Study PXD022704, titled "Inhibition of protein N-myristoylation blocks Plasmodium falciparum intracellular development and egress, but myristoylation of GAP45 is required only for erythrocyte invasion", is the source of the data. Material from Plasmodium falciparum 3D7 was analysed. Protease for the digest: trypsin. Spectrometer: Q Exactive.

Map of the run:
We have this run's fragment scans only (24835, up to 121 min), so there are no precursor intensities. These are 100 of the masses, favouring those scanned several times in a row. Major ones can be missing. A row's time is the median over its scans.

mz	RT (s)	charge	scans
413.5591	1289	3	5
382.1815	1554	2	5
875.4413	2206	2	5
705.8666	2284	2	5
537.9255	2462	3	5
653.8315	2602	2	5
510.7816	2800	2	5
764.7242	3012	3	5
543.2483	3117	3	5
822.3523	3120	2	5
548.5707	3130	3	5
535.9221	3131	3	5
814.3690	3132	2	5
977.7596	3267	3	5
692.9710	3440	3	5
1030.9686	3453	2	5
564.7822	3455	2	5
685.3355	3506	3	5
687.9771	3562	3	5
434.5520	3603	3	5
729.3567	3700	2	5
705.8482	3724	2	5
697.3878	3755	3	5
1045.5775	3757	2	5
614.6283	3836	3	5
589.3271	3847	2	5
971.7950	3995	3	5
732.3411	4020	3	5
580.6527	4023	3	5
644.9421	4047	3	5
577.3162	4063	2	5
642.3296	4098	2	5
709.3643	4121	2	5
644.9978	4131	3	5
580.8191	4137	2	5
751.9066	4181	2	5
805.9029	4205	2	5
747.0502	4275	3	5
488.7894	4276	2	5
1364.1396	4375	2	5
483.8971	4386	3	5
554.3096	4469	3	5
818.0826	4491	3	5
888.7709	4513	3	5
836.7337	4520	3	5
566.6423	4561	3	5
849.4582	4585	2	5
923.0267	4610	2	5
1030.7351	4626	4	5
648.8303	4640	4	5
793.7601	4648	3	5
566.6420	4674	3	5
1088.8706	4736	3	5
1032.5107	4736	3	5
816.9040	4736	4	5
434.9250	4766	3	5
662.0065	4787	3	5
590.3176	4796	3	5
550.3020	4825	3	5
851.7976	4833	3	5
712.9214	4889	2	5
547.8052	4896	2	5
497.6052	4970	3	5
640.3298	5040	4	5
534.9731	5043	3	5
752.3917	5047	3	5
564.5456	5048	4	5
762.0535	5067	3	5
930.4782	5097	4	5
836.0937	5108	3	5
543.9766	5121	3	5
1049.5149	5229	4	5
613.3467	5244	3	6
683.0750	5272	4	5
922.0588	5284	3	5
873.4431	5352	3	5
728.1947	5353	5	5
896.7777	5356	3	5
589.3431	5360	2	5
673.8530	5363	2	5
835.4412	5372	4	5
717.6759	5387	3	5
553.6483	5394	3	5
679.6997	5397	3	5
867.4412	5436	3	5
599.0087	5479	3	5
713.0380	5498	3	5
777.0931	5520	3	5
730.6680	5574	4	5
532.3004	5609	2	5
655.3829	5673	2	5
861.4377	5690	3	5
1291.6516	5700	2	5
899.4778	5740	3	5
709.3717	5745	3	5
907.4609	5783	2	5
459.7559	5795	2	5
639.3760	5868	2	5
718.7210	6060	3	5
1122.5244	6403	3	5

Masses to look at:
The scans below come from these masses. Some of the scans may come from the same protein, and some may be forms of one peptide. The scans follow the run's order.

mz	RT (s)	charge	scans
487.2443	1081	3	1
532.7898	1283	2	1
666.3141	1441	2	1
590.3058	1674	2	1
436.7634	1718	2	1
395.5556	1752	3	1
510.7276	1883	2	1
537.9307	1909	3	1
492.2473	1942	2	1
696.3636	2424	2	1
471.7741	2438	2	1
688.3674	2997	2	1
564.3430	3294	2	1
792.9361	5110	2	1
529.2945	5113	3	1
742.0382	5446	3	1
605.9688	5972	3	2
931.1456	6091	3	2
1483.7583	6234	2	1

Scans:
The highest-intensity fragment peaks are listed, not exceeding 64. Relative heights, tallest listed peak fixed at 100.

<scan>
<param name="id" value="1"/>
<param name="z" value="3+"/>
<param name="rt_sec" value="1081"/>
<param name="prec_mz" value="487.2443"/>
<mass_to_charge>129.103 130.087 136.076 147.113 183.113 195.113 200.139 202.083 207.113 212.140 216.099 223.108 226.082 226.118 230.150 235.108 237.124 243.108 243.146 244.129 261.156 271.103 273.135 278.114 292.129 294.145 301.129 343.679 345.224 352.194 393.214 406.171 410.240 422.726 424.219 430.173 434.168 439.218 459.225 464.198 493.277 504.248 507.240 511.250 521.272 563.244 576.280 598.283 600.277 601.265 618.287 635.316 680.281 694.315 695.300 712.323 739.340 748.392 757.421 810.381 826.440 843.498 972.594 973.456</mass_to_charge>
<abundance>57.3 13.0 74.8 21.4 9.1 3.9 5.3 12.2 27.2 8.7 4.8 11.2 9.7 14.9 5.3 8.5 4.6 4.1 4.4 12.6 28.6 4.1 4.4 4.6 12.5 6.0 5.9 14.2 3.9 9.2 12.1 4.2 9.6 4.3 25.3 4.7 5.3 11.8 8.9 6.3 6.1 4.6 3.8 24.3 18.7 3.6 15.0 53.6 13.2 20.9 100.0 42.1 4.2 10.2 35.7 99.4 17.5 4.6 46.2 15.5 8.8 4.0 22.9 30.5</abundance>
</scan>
Labelled peaks: y1 = 147.11, y2 = 261.16, y3 = 424.22, y4 = 511.25, y5 = 598.28, y6 = 712.32, b2 = 230.15, b3 = 393.21, b4 = 521.27, b5 = 635.32, b6 = 748.39, y1-H2O = 129.10, y1-NH3 = 130.09, y2-H2O = 243.15, y2-NH3 = 244.13, y6-H2O = 694.32, y6-NH3 = 695.30, b2-H2O = 212.14, b4-NH3 = 504.25, b5-NH3 = 618.29, a4 = 493.28, internal NS = 202.08, internal QN = 243.11, internal YN = 278.11, internal YQ = 292.13, internal YQN = 406.17, Imm-Y = 136.08
First choice: KTYQNINSSYNK, probability 99%
Protein: DnaJ protein, putative (PF3D7_0823800, Q8IB72)

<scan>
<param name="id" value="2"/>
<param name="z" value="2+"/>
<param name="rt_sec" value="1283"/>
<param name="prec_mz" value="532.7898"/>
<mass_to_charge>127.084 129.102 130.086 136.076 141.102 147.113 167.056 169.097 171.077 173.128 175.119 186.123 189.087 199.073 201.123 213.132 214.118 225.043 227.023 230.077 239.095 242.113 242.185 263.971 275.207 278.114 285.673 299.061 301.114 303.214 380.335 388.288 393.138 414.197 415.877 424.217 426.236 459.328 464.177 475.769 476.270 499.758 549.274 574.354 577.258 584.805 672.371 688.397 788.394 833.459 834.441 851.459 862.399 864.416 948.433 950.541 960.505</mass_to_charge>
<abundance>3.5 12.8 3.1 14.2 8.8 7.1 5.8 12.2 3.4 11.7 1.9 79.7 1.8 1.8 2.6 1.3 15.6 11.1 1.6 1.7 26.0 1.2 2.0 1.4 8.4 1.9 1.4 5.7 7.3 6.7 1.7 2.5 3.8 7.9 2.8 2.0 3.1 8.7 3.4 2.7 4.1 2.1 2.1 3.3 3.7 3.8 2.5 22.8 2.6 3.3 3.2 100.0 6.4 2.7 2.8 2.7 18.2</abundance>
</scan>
Labelled peaks: y1 = 147.11, y2 = 275.21, y3 = 388.29, y4 = 459.33, y5 = 574.35, y6 = 688.40, y7 = 851.46, y7^2 = 426.24, y8^2 = 475.77, b2 = 214.12, y1-H2O = 129.10, y1-NH3 = 130.09, y7-NH3 = 834.44, a2 = 186.12, internal ND = 230.08, internal LK = 242.19, internal YN = 278.11, internal NDA = 301.11, internal YND = 393.14, internal NDAL = 414.20, internal YNDA = 464.18, Imm-Y = 136.08
First choice: NVYNDALKK, probability 99%
Protein: DnaJ protein, putative (PF3D7_0823800, Q8IB72)

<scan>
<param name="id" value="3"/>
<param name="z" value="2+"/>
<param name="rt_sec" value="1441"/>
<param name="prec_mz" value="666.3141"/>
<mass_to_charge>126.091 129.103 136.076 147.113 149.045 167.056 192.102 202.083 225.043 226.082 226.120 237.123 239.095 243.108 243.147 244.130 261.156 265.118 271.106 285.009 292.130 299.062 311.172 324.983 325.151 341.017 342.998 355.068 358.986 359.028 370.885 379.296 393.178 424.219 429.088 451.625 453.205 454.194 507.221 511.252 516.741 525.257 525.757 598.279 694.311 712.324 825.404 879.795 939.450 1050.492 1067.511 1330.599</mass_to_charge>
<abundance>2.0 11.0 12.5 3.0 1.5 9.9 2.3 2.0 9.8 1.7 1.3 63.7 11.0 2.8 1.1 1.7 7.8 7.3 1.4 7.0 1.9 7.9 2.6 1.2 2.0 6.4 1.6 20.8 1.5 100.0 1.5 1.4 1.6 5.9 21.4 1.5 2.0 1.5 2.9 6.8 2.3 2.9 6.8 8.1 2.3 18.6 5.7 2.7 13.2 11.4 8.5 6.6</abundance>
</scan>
Compared with scan 1, the neutral mass is about 128.10 Da lighter. Shared peaks include that scan's y1, y2, y3, y4, y5 and y6. Shifted by that mass: scan 1's b3 to 265.12 (b2 here), b4 to 393.18 (b3 here), b5 to 507.22 (b4 here).
Labelled peaks: y1 = 147.11, y2 = 261.16, y3 = 424.22, y4 = 511.25, y5 = 598.28, y6 = 712.32, y7 = 825.40, y8 = 939.45, y9 = 1067.51, b2 = 265.12, b3 = 393.18, b4 = 507.22, y1-H2O = 129.10, y2-H2O = 243.15, y2-NH3 = 244.13, y6-H2O = 694.31, y9-NH3 = 1050.49, y9-H2O^2 = 525.26, a2 = 237.12, internal NS = 202.08, internal QN = 243.11, internal YQ = 292.13, Imm-Y = 136.08
First choice: TYQNINSSYNK, probability 99%
Protein: DnaJ protein, putative (PF3D7_0823800, Q8IB72)

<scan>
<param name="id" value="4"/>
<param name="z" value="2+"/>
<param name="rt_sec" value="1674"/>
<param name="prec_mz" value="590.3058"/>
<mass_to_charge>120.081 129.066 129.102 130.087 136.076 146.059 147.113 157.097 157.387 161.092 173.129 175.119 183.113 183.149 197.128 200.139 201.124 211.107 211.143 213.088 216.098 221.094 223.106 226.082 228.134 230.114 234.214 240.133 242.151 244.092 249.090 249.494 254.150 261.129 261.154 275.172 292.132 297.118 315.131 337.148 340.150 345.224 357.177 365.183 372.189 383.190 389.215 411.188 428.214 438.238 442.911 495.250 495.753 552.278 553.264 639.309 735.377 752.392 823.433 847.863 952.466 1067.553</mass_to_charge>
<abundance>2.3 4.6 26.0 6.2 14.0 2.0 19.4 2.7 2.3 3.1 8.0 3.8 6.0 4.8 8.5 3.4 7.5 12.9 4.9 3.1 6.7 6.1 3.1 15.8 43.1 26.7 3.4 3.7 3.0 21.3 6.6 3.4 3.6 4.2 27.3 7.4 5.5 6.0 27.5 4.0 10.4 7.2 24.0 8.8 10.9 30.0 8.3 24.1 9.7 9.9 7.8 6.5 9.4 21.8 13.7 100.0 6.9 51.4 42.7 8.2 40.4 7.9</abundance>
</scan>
Labelled peaks: y1 = 147.11, y2 = 261.15, y3 = 389.22, y4 = 552.28, y5 = 639.31, y6 = 752.39, y7 = 823.43, y8 = 952.47, b2 = 228.13, b3 = 357.18, b4 = 428.21, y1-H2O = 129.10, y1-NH3 = 130.09, y3-NH3 = 372.19, b2-NH3 = 211.11, b3-NH3 = 340.15, b4-NH3 = 411.19, a2 = 200.14, internal IS-CO = 173.13, internal IS-H2O = 183.11, internal IS = 201.12, internal NE-CO = 216.10, internal NE-H2O = 226.08, internal NE = 244.09, internal YQ = 292.13, internal NEA-H2O = 297.12, internal NEA = 315.13, Imm-Y = 136.08
First choice: INEAISYQNK, probability 99%
Protein: Tetratricopeptide repeat protein, putative (PF3D7_0601600, C6KSL8)

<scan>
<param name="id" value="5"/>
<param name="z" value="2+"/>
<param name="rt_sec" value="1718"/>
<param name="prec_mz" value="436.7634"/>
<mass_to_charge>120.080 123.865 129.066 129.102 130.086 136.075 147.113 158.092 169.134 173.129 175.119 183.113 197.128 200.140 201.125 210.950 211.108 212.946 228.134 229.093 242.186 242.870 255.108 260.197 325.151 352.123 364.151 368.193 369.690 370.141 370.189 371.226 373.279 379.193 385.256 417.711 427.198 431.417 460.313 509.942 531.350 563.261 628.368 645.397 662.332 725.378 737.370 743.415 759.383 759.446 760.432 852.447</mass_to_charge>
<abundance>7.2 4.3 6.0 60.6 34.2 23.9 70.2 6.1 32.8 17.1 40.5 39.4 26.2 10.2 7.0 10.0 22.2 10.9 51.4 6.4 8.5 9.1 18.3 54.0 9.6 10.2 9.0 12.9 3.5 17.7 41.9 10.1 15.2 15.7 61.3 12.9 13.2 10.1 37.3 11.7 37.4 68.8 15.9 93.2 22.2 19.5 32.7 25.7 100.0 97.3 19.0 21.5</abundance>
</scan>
Labelled peaks: y1 = 147.11, y2 = 260.20, y3 = 373.28, y4 = 460.31, y5 = 531.35, y6 = 645.40, b2 = 228.13, y1-H2O = 129.10, y1-NH3 = 130.09, y2-H2O = 242.19, y6-NH3 = 628.37, b2-NH3 = 211.11, b3-NH3 = 325.15, a2 = 200.14
First choice: LNNASILK, probability 99%
Protein: Proliferating cell nuclear antigen 1 (PCNA1, P61074)

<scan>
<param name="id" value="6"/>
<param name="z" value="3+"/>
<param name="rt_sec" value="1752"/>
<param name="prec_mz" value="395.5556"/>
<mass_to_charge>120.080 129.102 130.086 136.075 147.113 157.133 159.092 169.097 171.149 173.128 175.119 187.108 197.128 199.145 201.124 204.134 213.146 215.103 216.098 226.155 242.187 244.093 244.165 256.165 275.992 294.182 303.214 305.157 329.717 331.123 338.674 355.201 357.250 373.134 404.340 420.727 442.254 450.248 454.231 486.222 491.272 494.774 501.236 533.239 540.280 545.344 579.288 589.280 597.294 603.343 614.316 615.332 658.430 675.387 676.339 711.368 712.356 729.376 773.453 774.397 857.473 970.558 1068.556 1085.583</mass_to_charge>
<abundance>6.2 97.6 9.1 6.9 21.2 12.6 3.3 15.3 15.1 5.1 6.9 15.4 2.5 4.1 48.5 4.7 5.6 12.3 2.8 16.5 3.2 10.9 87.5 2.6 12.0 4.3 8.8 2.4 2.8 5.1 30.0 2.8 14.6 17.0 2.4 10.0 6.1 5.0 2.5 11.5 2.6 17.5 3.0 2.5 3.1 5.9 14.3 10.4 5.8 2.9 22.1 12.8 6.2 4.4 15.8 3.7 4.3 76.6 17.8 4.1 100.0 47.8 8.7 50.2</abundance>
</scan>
Labelled peaks: y1 = 147.11, y2 = 244.17, y3 = 357.25, y5 = 615.33, y6 = 729.38, y7 = 857.47, y8 = 970.56, y9 = 1085.58, b2 = 215.10, y1-H2O = 129.10, y1-NH3 = 130.09, y2-H2O = 226.16, y6-H2O = 711.37, y6-NH3 = 712.36, y7-NH3^2 = 420.73, y9-NH3 = 1068.56, a2 = 187.11, internal NE-CO = 216.10, internal IK = 242.19, internal NE = 244.09, internal NEE = 373.13, internal NEEL = 486.22
First choice: VDIKNEELPK, probability 99%
Protein: ATP-dependent protease ATPase subunit ClpY (PF3D7_0907400, Q8I377)

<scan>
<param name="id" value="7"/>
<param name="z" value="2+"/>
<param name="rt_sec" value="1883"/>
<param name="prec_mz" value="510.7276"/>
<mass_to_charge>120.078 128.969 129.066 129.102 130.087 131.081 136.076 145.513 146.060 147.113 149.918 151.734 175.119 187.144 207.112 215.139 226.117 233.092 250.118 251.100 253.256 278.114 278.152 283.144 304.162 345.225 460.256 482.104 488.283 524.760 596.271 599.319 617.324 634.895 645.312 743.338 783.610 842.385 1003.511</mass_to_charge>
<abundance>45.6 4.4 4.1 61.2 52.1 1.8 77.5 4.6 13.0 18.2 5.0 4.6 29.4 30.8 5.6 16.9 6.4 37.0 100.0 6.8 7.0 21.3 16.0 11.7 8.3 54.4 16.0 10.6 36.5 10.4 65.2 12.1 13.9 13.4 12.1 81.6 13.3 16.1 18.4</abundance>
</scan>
Labelled peaks: y1 = 147.11, y2 = 278.15, y6 = 596.27, y7 = 743.34, b2 = 278.11, y1-H2O = 129.10, y1-NH3 = 130.09, a2 = 250.12, Imm-F = 120.08, Imm-Y = 136.08
First choice: NYFSSGSMK, probability 95%
Protein: ATP-dependent protease ATPase subunit ClpY (PF3D7_0907400, Q8I377)

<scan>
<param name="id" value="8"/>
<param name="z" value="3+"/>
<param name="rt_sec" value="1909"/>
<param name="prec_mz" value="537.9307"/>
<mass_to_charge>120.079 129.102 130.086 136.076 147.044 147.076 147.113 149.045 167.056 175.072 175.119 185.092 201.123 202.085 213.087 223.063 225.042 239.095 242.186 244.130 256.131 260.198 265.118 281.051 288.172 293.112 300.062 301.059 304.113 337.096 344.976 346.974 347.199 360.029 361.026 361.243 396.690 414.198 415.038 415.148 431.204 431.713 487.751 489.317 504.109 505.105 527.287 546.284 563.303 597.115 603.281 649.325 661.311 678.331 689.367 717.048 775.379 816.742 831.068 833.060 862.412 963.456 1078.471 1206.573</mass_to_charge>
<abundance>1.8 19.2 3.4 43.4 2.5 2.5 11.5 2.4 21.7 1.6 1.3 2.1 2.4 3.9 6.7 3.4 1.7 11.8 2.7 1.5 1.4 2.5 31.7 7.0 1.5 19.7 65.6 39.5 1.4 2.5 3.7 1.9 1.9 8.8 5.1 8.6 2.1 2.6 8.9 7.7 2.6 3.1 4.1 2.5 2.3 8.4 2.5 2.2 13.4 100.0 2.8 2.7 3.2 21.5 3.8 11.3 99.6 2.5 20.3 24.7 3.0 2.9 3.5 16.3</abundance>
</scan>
Labelled peaks: y1 = 147.11, y2 = 260.20, y3 = 361.24, y5 = 563.30, y6 = 678.33, y7 = 775.38, y8 = 862.41, y8^2 = 431.71, y9 = 963.46, y10 = 1078.47, y11 = 1206.57, b2 = 293.11, b5 = 649.33, y1-H2O = 129.10, y1-NH3 = 130.09, y2-H2O = 242.19, y5-NH3 = 546.28, y6-NH3 = 661.31, a2 = 265.12, internal DTS = 304.11, internal PDSD = 415.15, Imm-Y = 136.08
First choice: YEIKDTSPDSDTLK, probability 99%
Protein: Proliferating cell nuclear antigen 1 (PCNA1, P61074)

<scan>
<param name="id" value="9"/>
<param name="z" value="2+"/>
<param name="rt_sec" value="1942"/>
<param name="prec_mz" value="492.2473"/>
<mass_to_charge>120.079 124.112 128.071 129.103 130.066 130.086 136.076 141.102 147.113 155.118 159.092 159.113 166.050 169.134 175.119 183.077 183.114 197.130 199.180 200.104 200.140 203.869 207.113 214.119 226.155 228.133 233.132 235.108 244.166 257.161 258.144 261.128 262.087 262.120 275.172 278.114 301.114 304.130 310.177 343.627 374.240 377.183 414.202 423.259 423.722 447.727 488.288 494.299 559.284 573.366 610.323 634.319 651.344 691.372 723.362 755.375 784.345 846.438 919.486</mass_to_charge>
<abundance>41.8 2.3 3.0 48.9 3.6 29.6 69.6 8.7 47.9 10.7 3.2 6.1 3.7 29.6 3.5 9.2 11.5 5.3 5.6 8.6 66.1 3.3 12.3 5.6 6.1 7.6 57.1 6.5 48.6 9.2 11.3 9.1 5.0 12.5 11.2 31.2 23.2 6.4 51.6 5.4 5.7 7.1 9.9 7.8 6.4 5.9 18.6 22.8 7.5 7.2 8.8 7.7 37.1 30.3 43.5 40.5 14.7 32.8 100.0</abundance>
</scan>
Labelled peaks: y1 = 147.11, y2 = 310.18, y3 = 423.26, y4 = 494.30, y6 = 723.36, b2 = 261.13, y1-H2O = 129.10, y1-NH3 = 130.09, b2-CH4SO = 197.13, b6-CH4SO = 610.32, a2 = 233.13, internal NDA = 301.11, internal LNDA = 414.20, Imm-Y = 136.08
First choice: M(ox)LNDALYK, probability 99%
Protein: DnaJ protein, putative (PF3D7_0823800, Q8IB72)

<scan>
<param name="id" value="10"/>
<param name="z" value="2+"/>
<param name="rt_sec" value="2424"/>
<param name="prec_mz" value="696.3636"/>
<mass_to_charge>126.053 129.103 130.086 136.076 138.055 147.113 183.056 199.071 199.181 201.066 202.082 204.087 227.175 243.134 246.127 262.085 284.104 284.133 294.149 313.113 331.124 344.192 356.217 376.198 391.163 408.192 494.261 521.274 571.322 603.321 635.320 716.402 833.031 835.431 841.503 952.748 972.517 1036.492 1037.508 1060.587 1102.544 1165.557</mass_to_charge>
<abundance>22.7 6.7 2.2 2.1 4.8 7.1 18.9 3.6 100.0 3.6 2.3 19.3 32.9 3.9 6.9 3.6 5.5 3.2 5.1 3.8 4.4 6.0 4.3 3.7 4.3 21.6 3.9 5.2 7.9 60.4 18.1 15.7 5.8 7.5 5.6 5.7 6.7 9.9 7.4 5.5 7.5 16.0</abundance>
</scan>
Labelled peaks: y1 = 147.11, y2 = 294.15, y3 = 408.19, y4 = 521.27, y5 = 635.32, y7 = 835.43, y9 = 1036.49, y10 = 1165.56, b2 = 227.18, b3 = 356.22, y1-H2O = 129.10, y1-NH3 = 130.09, y3-CH4SO = 344.19, y3-NH3 = 391.16, y5-CH4SO = 571.32, y9-CH4SO = 972.52, a2 = 199.18, internal SN = 202.08, internal IE = 243.13, internal NM(ox) = 262.09, internal ESN-H2O = 313.11, internal ESN = 331.12
First choice: LIESNSINLNM(ox)K, probability 99%
Protein: DnaJ protein, putative (PF3D7_0823800, Q8IB72)

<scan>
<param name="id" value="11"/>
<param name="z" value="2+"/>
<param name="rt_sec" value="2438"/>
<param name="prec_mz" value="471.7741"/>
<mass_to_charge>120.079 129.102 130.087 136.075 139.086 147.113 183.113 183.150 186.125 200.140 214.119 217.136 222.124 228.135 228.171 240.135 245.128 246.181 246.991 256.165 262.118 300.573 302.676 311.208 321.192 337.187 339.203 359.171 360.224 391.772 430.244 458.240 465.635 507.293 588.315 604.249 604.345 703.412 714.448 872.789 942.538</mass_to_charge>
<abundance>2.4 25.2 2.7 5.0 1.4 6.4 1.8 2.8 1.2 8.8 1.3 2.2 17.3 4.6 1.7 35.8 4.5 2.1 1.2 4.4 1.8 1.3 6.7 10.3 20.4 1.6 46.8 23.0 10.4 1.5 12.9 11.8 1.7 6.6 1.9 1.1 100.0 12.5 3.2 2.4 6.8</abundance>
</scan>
Labelled peaks: y1 = 147.11, y2 = 246.18, y3 = 360.22, y4 = 507.29, y5 = 604.35, y5^2 = 302.68, y6 = 703.41, b2 = 240.14, b3 = 339.20, y1-H2O = 129.10, y1-NH3 = 130.09, y2-H2O = 228.17, b2-H2O = 222.12, b3-H2O = 321.19, a3 = 311.21, prec = 942.54, internal NV-CO = 186.13, internal NV = 214.12, internal PF-CO = 217.14, internal PF = 245.13, internal FN = 262.12, internal PFN = 359.17, internal VPFN = 458.24, Imm-F = 120.08
First choice: (pyro)-QKVPFNVK, probability 99%
Protein: DnaJ protein, putative (PF3D7_0823800, Q8IB72)

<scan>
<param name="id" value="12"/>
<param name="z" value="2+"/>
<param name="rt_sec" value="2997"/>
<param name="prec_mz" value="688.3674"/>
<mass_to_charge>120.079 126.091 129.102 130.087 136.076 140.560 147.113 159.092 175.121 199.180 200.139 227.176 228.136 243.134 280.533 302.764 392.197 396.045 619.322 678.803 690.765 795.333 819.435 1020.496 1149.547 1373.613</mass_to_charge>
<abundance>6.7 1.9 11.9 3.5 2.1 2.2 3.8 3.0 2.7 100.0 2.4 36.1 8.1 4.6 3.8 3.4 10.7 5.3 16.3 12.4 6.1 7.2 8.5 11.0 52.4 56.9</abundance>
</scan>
Compared with scan 10, this peptide measures about 15.99 Da lighter. The peaks in common include that scan's b2 and y1. Moved by the same mass: scan 10's y3 to 392.20, y5 to 619.32, y7 to 819.44, y9 to 1020.50, y10 to 1149.55.
Labelled peaks: y1 = 147.11, y3 = 392.20, y5 = 619.32, y7 = 819.44, y9 = 1020.50, y10 = 1149.55, b2 = 227.18, y1-H2O = 129.10, y1-NH3 = 130.09, a2 = 199.18, internal IN-CO = 200.14, internal IN = 228.14, internal IE = 243.13
First choice: LIESNSINLNMK, probability 99%
Protein: DnaJ protein, putative (PF3D7_0823800, Q8IB72)

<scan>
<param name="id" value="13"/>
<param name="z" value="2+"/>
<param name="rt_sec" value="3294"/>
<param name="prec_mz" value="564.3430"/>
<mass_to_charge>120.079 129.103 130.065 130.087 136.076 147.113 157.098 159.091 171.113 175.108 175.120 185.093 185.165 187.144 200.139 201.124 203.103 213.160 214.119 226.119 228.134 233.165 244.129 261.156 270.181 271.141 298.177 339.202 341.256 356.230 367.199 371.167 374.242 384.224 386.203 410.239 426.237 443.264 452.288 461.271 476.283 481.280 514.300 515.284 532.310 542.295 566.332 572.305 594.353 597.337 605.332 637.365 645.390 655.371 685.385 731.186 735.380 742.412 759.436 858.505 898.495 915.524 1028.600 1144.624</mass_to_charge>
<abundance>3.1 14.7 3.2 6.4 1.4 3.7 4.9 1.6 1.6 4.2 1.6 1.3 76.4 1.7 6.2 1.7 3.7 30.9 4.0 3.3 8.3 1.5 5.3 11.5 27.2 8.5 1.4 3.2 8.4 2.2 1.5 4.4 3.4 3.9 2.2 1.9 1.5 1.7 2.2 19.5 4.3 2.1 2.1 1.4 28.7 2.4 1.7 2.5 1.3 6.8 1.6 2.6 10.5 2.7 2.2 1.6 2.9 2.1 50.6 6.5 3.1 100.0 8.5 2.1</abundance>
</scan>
Labelled peaks: y1 = 147.11, y2 = 261.16, y3 = 374.24, y4 = 461.27, y5 = 532.31, y6 = 645.39, y7 = 759.44, y8 = 858.51, y9 = 915.52, y10 = 1028.60, b2 = 213.16, b3 = 270.18, y1-H2O = 129.10, y1-NH3 = 130.09, y2-NH3 = 244.13, y3-H2O = 356.23, y4-H2O = 443.26, y5-H2O = 514.30, y5-NH3 = 515.28, y7-NH3 = 742.41, y9-NH3 = 898.50, a2 = 185.17, internal GV = 157.10, internal LG = 171.11, internal NI-CO = 200.14, internal SL = 201.12, internal VN = 214.12, internal NI = 228.13, internal GVN = 271.14, internal LGVN = 384.22, internal NIAS = 386.20
First choice: VLGVNIASLNK, probability 99%
Protein: Proliferating cell nuclear antigen 1 (PCNA1, P61074)

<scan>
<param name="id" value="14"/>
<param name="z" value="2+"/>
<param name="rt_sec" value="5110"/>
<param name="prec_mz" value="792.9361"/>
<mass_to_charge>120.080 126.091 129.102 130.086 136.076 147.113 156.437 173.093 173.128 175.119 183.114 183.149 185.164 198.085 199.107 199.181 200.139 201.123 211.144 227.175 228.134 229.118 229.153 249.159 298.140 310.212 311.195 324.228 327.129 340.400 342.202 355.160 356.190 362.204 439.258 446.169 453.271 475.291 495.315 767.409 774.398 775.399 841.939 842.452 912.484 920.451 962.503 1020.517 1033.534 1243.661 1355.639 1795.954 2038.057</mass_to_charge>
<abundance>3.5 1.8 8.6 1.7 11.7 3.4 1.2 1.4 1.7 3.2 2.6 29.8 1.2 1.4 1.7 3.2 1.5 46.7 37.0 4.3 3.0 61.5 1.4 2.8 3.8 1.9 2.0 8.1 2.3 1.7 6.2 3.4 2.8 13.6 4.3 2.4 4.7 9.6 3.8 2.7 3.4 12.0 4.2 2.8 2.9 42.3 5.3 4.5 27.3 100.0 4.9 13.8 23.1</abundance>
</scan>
Labelled peaks: y1 = 147.11, y3 = 362.20, y4 = 475.29, y8 = 920.45, y9 = 1033.53, y11 = 1243.66, b2 = 229.12, b3 = 342.20, b4 = 439.26, y1-H2O = 129.10, y1-NH3 = 130.09, a2 = 201.12, internal LP-CO = 183.15, internal LL-CO = 199.18, internal IN-CO = 200.14, internal LP = 211.14, internal LL = 227.18, internal IN = 228.13, internal LLP = 324.23, internal EGC(cam)V = 446.17, internal PLIE = 453.27
First choice: DLLPLIEGC(cam)VINTK, probability 99%
Protein: ATP-dependent protease ATPase subunit ClpY (PF3D7_0907400, Q8I377)

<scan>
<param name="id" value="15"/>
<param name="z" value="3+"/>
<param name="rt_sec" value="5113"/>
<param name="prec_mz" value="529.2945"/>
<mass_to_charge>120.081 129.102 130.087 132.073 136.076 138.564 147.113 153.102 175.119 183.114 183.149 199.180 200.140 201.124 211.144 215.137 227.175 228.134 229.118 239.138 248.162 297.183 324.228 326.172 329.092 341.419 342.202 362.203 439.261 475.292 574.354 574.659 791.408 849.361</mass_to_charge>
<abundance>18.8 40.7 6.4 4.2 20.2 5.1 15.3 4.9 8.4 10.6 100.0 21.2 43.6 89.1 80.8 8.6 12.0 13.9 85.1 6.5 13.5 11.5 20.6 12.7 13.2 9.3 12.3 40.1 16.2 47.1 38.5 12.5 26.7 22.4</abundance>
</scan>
Labelled peaks: y1 = 147.11, y2 = 248.16, y3 = 362.20, y4 = 475.29, y5 = 574.35, y7 = 791.41, b2 = 229.12, b3 = 342.20, b4 = 439.26, y1-H2O = 129.10, y1-NH3 = 130.09, a2 = 201.12, internal LP-CO = 183.15, internal LL-CO = 199.18, internal IN-CO = 200.14, internal LP = 211.14, internal LL = 227.18, internal IN = 228.13, internal LLP = 324.23
First choice: DLLPLIEGC(cam)VINTK at M+1, probability 99%
Protein: ATP-dependent protease ATPase subunit ClpY (PF3D7_0907400, Q8I377)

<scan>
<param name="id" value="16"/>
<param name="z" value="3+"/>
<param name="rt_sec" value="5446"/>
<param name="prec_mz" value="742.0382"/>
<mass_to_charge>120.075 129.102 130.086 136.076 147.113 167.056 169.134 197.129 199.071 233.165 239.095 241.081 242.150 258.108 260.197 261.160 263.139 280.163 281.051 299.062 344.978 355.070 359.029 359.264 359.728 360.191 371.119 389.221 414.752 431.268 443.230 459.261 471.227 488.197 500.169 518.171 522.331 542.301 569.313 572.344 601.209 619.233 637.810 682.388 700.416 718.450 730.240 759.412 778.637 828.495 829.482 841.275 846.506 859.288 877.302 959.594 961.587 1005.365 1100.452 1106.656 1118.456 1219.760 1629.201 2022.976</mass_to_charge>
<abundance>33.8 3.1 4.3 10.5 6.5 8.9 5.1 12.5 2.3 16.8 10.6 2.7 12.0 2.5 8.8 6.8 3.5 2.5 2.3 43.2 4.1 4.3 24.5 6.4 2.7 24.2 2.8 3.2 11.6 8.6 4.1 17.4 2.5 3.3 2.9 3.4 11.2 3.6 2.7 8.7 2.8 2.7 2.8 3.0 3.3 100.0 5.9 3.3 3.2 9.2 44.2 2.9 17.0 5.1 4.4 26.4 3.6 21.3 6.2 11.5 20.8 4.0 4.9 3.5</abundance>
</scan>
Labelled peaks: y1 = 147.11, y2 = 260.20, y3 = 359.26, y4 = 522.33, y6 = 718.45, y6^2 = 359.73, y7 = 846.51, y8 = 959.59, y9 = 1106.66, y10 = 1219.76, b5 = 518.17, b8 = 877.30, b9 = 1005.37, b10 = 1118.46, y1-H2O = 129.10, y1-NH3 = 130.09, y7-NH3 = 829.48, b4-H2O = 371.12, b5-H2O = 500.17, b6-H2O = 601.21, b7-H2O = 730.24, b8-H2O = 859.29, b10-H2O = 1100.45, internal PV-CO = 169.13, internal PV = 197.13, internal LF-CO = 233.17, internal QL = 242.15, internal EQ = 258.11, internal LF = 261.16, internal VY = 263.14, internal PVY = 360.19, internal QLF = 389.22, internal PVYV = 459.26, internal TEEQ = 488.20, internal PVYVL = 572.34, Imm-Y = 136.08
First choice: N(deam)GSEETEEQLFIQPVYVLK, probability 98%
Protein: DnaJ protein, putative (PF3D7_0823800, Q8IB72)

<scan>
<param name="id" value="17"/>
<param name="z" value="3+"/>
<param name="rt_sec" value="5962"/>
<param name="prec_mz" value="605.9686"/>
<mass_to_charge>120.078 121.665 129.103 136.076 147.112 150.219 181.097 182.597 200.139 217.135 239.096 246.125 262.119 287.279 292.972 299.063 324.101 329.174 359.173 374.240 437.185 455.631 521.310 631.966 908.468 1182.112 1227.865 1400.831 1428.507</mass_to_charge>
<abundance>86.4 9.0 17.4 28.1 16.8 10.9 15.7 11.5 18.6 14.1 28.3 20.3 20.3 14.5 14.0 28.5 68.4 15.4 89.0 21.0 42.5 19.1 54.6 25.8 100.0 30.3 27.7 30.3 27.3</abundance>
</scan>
Labelled peaks: y1 = 147.11, y3 = 374.24, y4 = 521.31, y7 = 908.47, b2 = 324.10, b3 = 437.19, y1-H2O = 129.10, internal FN = 262.12, internal PFN = 359.17, Imm-F = 120.08, Imm-Y = 136.08
First choice: YC(cam)LPFNINC(cam)LFNIK, probability 90%
Protein: DnaJ protein, putative (PF3D7_0823800, Q8IB72)

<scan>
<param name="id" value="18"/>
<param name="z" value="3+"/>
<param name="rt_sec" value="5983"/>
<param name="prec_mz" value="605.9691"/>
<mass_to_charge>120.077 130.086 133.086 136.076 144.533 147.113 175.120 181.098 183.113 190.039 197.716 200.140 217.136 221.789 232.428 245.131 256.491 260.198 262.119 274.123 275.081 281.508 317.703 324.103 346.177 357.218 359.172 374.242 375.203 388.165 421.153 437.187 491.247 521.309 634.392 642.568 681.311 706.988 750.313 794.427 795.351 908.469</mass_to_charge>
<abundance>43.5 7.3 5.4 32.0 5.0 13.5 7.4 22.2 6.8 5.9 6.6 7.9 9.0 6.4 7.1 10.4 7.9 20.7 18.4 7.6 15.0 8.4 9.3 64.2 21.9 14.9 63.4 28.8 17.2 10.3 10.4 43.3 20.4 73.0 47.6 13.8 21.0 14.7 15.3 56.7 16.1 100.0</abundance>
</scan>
The same precursor as scan 17 and at about the same time. Shared peaks include that scan's b2, b3, y1, y3, y4 and y7.
Labelled peaks: y1 = 147.11, y2 = 260.20, y3 = 374.24, y4 = 521.31, y5 = 634.39, y5^2 = 317.70, y6 = 794.43, y7 = 908.47, b2 = 324.10, b3 = 437.19, b5 = 681.31, b6 = 795.35, y1-NH3 = 130.09, y3-NH3 = 357.22, internal PF-CO = 217.14, internal PF = 245.13, internal FN = 262.12, internal C(cam)L = 274.12, internal NC(cam) = 275.08, internal PFN = 359.17, internal FNI = 375.20, internal INC(cam) = 388.17, Imm-Y = 136.08
First choice: YC(cam)LPFNINC(cam)LFNIK, probability 99%
Protein: DnaJ protein, putative (PF3D7_0823800, Q8IB72)

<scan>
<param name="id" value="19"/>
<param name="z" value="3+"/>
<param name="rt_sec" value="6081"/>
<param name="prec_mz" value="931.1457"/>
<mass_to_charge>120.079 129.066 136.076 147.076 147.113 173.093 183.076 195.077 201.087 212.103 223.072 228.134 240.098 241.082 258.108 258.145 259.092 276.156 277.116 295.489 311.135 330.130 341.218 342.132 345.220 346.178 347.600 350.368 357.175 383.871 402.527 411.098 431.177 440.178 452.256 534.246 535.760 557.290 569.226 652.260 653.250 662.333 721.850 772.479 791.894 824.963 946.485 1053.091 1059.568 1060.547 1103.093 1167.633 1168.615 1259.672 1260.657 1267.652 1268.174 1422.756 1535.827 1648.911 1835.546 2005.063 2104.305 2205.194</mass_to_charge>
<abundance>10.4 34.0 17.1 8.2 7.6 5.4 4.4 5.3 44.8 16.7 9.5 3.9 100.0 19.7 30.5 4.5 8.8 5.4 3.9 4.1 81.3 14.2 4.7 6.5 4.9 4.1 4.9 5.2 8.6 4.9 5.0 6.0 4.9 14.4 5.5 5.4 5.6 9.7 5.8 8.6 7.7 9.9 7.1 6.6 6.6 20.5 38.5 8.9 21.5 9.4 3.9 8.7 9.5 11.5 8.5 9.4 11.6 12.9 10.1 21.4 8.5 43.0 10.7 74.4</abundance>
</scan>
Labelled peaks: y1 = 147.11, y2 = 276.16, y4 = 534.25, y5 = 662.33, y8 = 946.49, y9 = 1059.57, y11 = 1259.67, y12 = 1422.76, y13 = 1535.83, y14 = 1648.91, y14^2 = 824.96, y17 = 2005.06, y19 = 2205.19, y19^2 = 1103.09, y20^2 = 1167.63, y22^2 = 1267.65, b2 = 258.11, y2-H2O = 258.15, b2-H2O = 240.10, b2-NH3 = 241.08, b3-H2O = 311.14, b4-H2O = 440.18, b5-H2O = 569.23, internal AE-CO = 173.09, internal AE-H2O = 183.08, internal AE = 201.09, internal NI = 228.13, internal EE = 259.09, internal AEE = 330.13, internal NII = 341.22, internal ENI = 357.18, internal AEET = 431.18, Imm-Y = 136.08
First choice: EQAEETVENIILYSLLGNIKEEEK, probability 99%
Protein: ATP-dependent protease ATPase subunit ClpY (PF3D7_0907400, Q8I377)

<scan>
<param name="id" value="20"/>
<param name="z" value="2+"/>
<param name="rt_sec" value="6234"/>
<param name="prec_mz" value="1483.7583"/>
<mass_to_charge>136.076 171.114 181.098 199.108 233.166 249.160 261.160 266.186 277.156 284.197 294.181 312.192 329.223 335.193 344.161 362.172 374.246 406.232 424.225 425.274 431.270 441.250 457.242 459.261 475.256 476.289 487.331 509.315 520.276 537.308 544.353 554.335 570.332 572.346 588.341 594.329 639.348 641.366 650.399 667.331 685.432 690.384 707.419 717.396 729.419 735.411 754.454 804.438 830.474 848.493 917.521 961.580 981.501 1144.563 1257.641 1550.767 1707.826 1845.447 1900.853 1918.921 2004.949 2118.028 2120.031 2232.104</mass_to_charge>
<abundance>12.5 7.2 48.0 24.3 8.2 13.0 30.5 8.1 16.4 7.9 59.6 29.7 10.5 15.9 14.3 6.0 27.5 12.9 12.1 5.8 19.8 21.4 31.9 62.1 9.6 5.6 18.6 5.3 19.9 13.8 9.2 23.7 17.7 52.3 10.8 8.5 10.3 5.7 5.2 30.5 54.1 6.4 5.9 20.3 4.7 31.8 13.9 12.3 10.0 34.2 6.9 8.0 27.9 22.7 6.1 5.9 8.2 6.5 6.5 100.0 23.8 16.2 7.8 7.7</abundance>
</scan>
Labelled peaks: y3 = 335.19, y4 = 406.23, y5 = 520.28, y9 = 981.50, y10 = 1144.56, y11 = 1257.64, y17 = 1918.92, y20 = 2232.10, b2 = 277.16, b4 = 475.26, b5 = 588.34, b6 = 735.41, b7 = 848.49, b8 = 961.58, b4-H2O = 457.24, b5-H2O = 570.33, b6-H2O = 717.40, b7-H2O = 830.47, a2 = 249.16, a6 = 707.42, internal PTI-H2O = 294.18, internal PTI = 312.19, internal YPT-H2O = 344.16, internal YPT = 362.17, internal IFI = 374.25, internal PTIF = 459.26, internal IFIL = 487.33, internal PTIFI = 572.35, internal PTIFIL = 685.43, Imm-Y = 136.08
First choice: IYPTIFILSPDGTYQLYSNIFNATSK, probability 99%
Protein: DnaJ protein, putative (PF3D7_0823800, Q8IB72)

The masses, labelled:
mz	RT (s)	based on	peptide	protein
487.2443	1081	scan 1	KTYQNINSSYNK	DnaJ protein, putative (Q8IB72)
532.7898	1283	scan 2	NVYNDALKK	DnaJ protein, putative (Q8IB72)
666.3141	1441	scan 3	TYQNINSSYNK	DnaJ protein, putative (Q8IB72)
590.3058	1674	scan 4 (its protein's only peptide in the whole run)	INEAISYQNK	Tetratricopeptide repeat protein, putative (C6KSL8) (rests on one peptide)
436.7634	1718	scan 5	LNNASILK	PCNA1
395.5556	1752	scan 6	VDIKNEELPK	ATP-dependent protease ATPase subunit ClpY (Q8I377)
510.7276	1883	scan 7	NYFSSGSMK	ATP-dependent protease ATPase subunit ClpY (Q8I377)
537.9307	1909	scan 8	YEIKDTSPDSDTLK	PCNA1
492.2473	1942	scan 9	M(ox)LNDALYK	DnaJ protein, putative (Q8IB72)
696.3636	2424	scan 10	LIESNSINLNM(ox)K	DnaJ protein, putative (Q8IB72)
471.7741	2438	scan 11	(pyro)-QKVPFNVK	DnaJ protein, putative (Q8IB72)
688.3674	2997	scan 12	LIESNSINLNMK	DnaJ protein, putative (Q8IB72)
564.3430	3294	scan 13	VLGVNIASLNK	PCNA1
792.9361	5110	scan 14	DLLPLIEGC(cam)VINTK	ATP-dependent protease ATPase subunit ClpY (Q8I377)
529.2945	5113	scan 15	DLLPLIEGC(cam)VINTK at M+1	ATP-dependent protease ATPase subunit ClpY (Q8I377)
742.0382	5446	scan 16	N(deam)GSEETEEQLFIQPVYVLK	DnaJ protein, putative (Q8IB72)
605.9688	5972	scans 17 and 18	YC(cam)LPFNINC(cam)LFNIK	DnaJ protein, putative (Q8IB72)
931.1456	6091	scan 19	EQAEETVENIILYSLLGNIKEEEK	ATP-dependent protease ATPase subunit ClpY (Q8I377)
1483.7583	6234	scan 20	IYPTIFILSPDGTYQLYSNIFNATSK	DnaJ protein, putative (Q8IB72)

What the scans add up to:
- Scans 1, 2, 3, 9, 10, 11, 12, 16, 17, 18 and 20: 9 peptides of DnaJ protein, putative (PF3D7_0823800, Q8IB72). These scans cover residues 182-193, 252-285, 304-311, 420-428, 471-482, 487-505 and 576-589 of its 655 residues.
- Scans 5, 8 and 13: 3 peptides of Proliferating cell nuclear antigen 1 (PCNA1, P61074). These scans cover residues 6-13, 67-77 and 241-254 of its 274 residues.
- Scans 6, 7, 14, 15 and 19: 4 peptides of ATP-dependent protease ATPase subunit ClpY (PF3D7_0907400, Q8I377). These scans cover residues 414-423, 447-455, 602-625 and 759-772 of its 922 residues.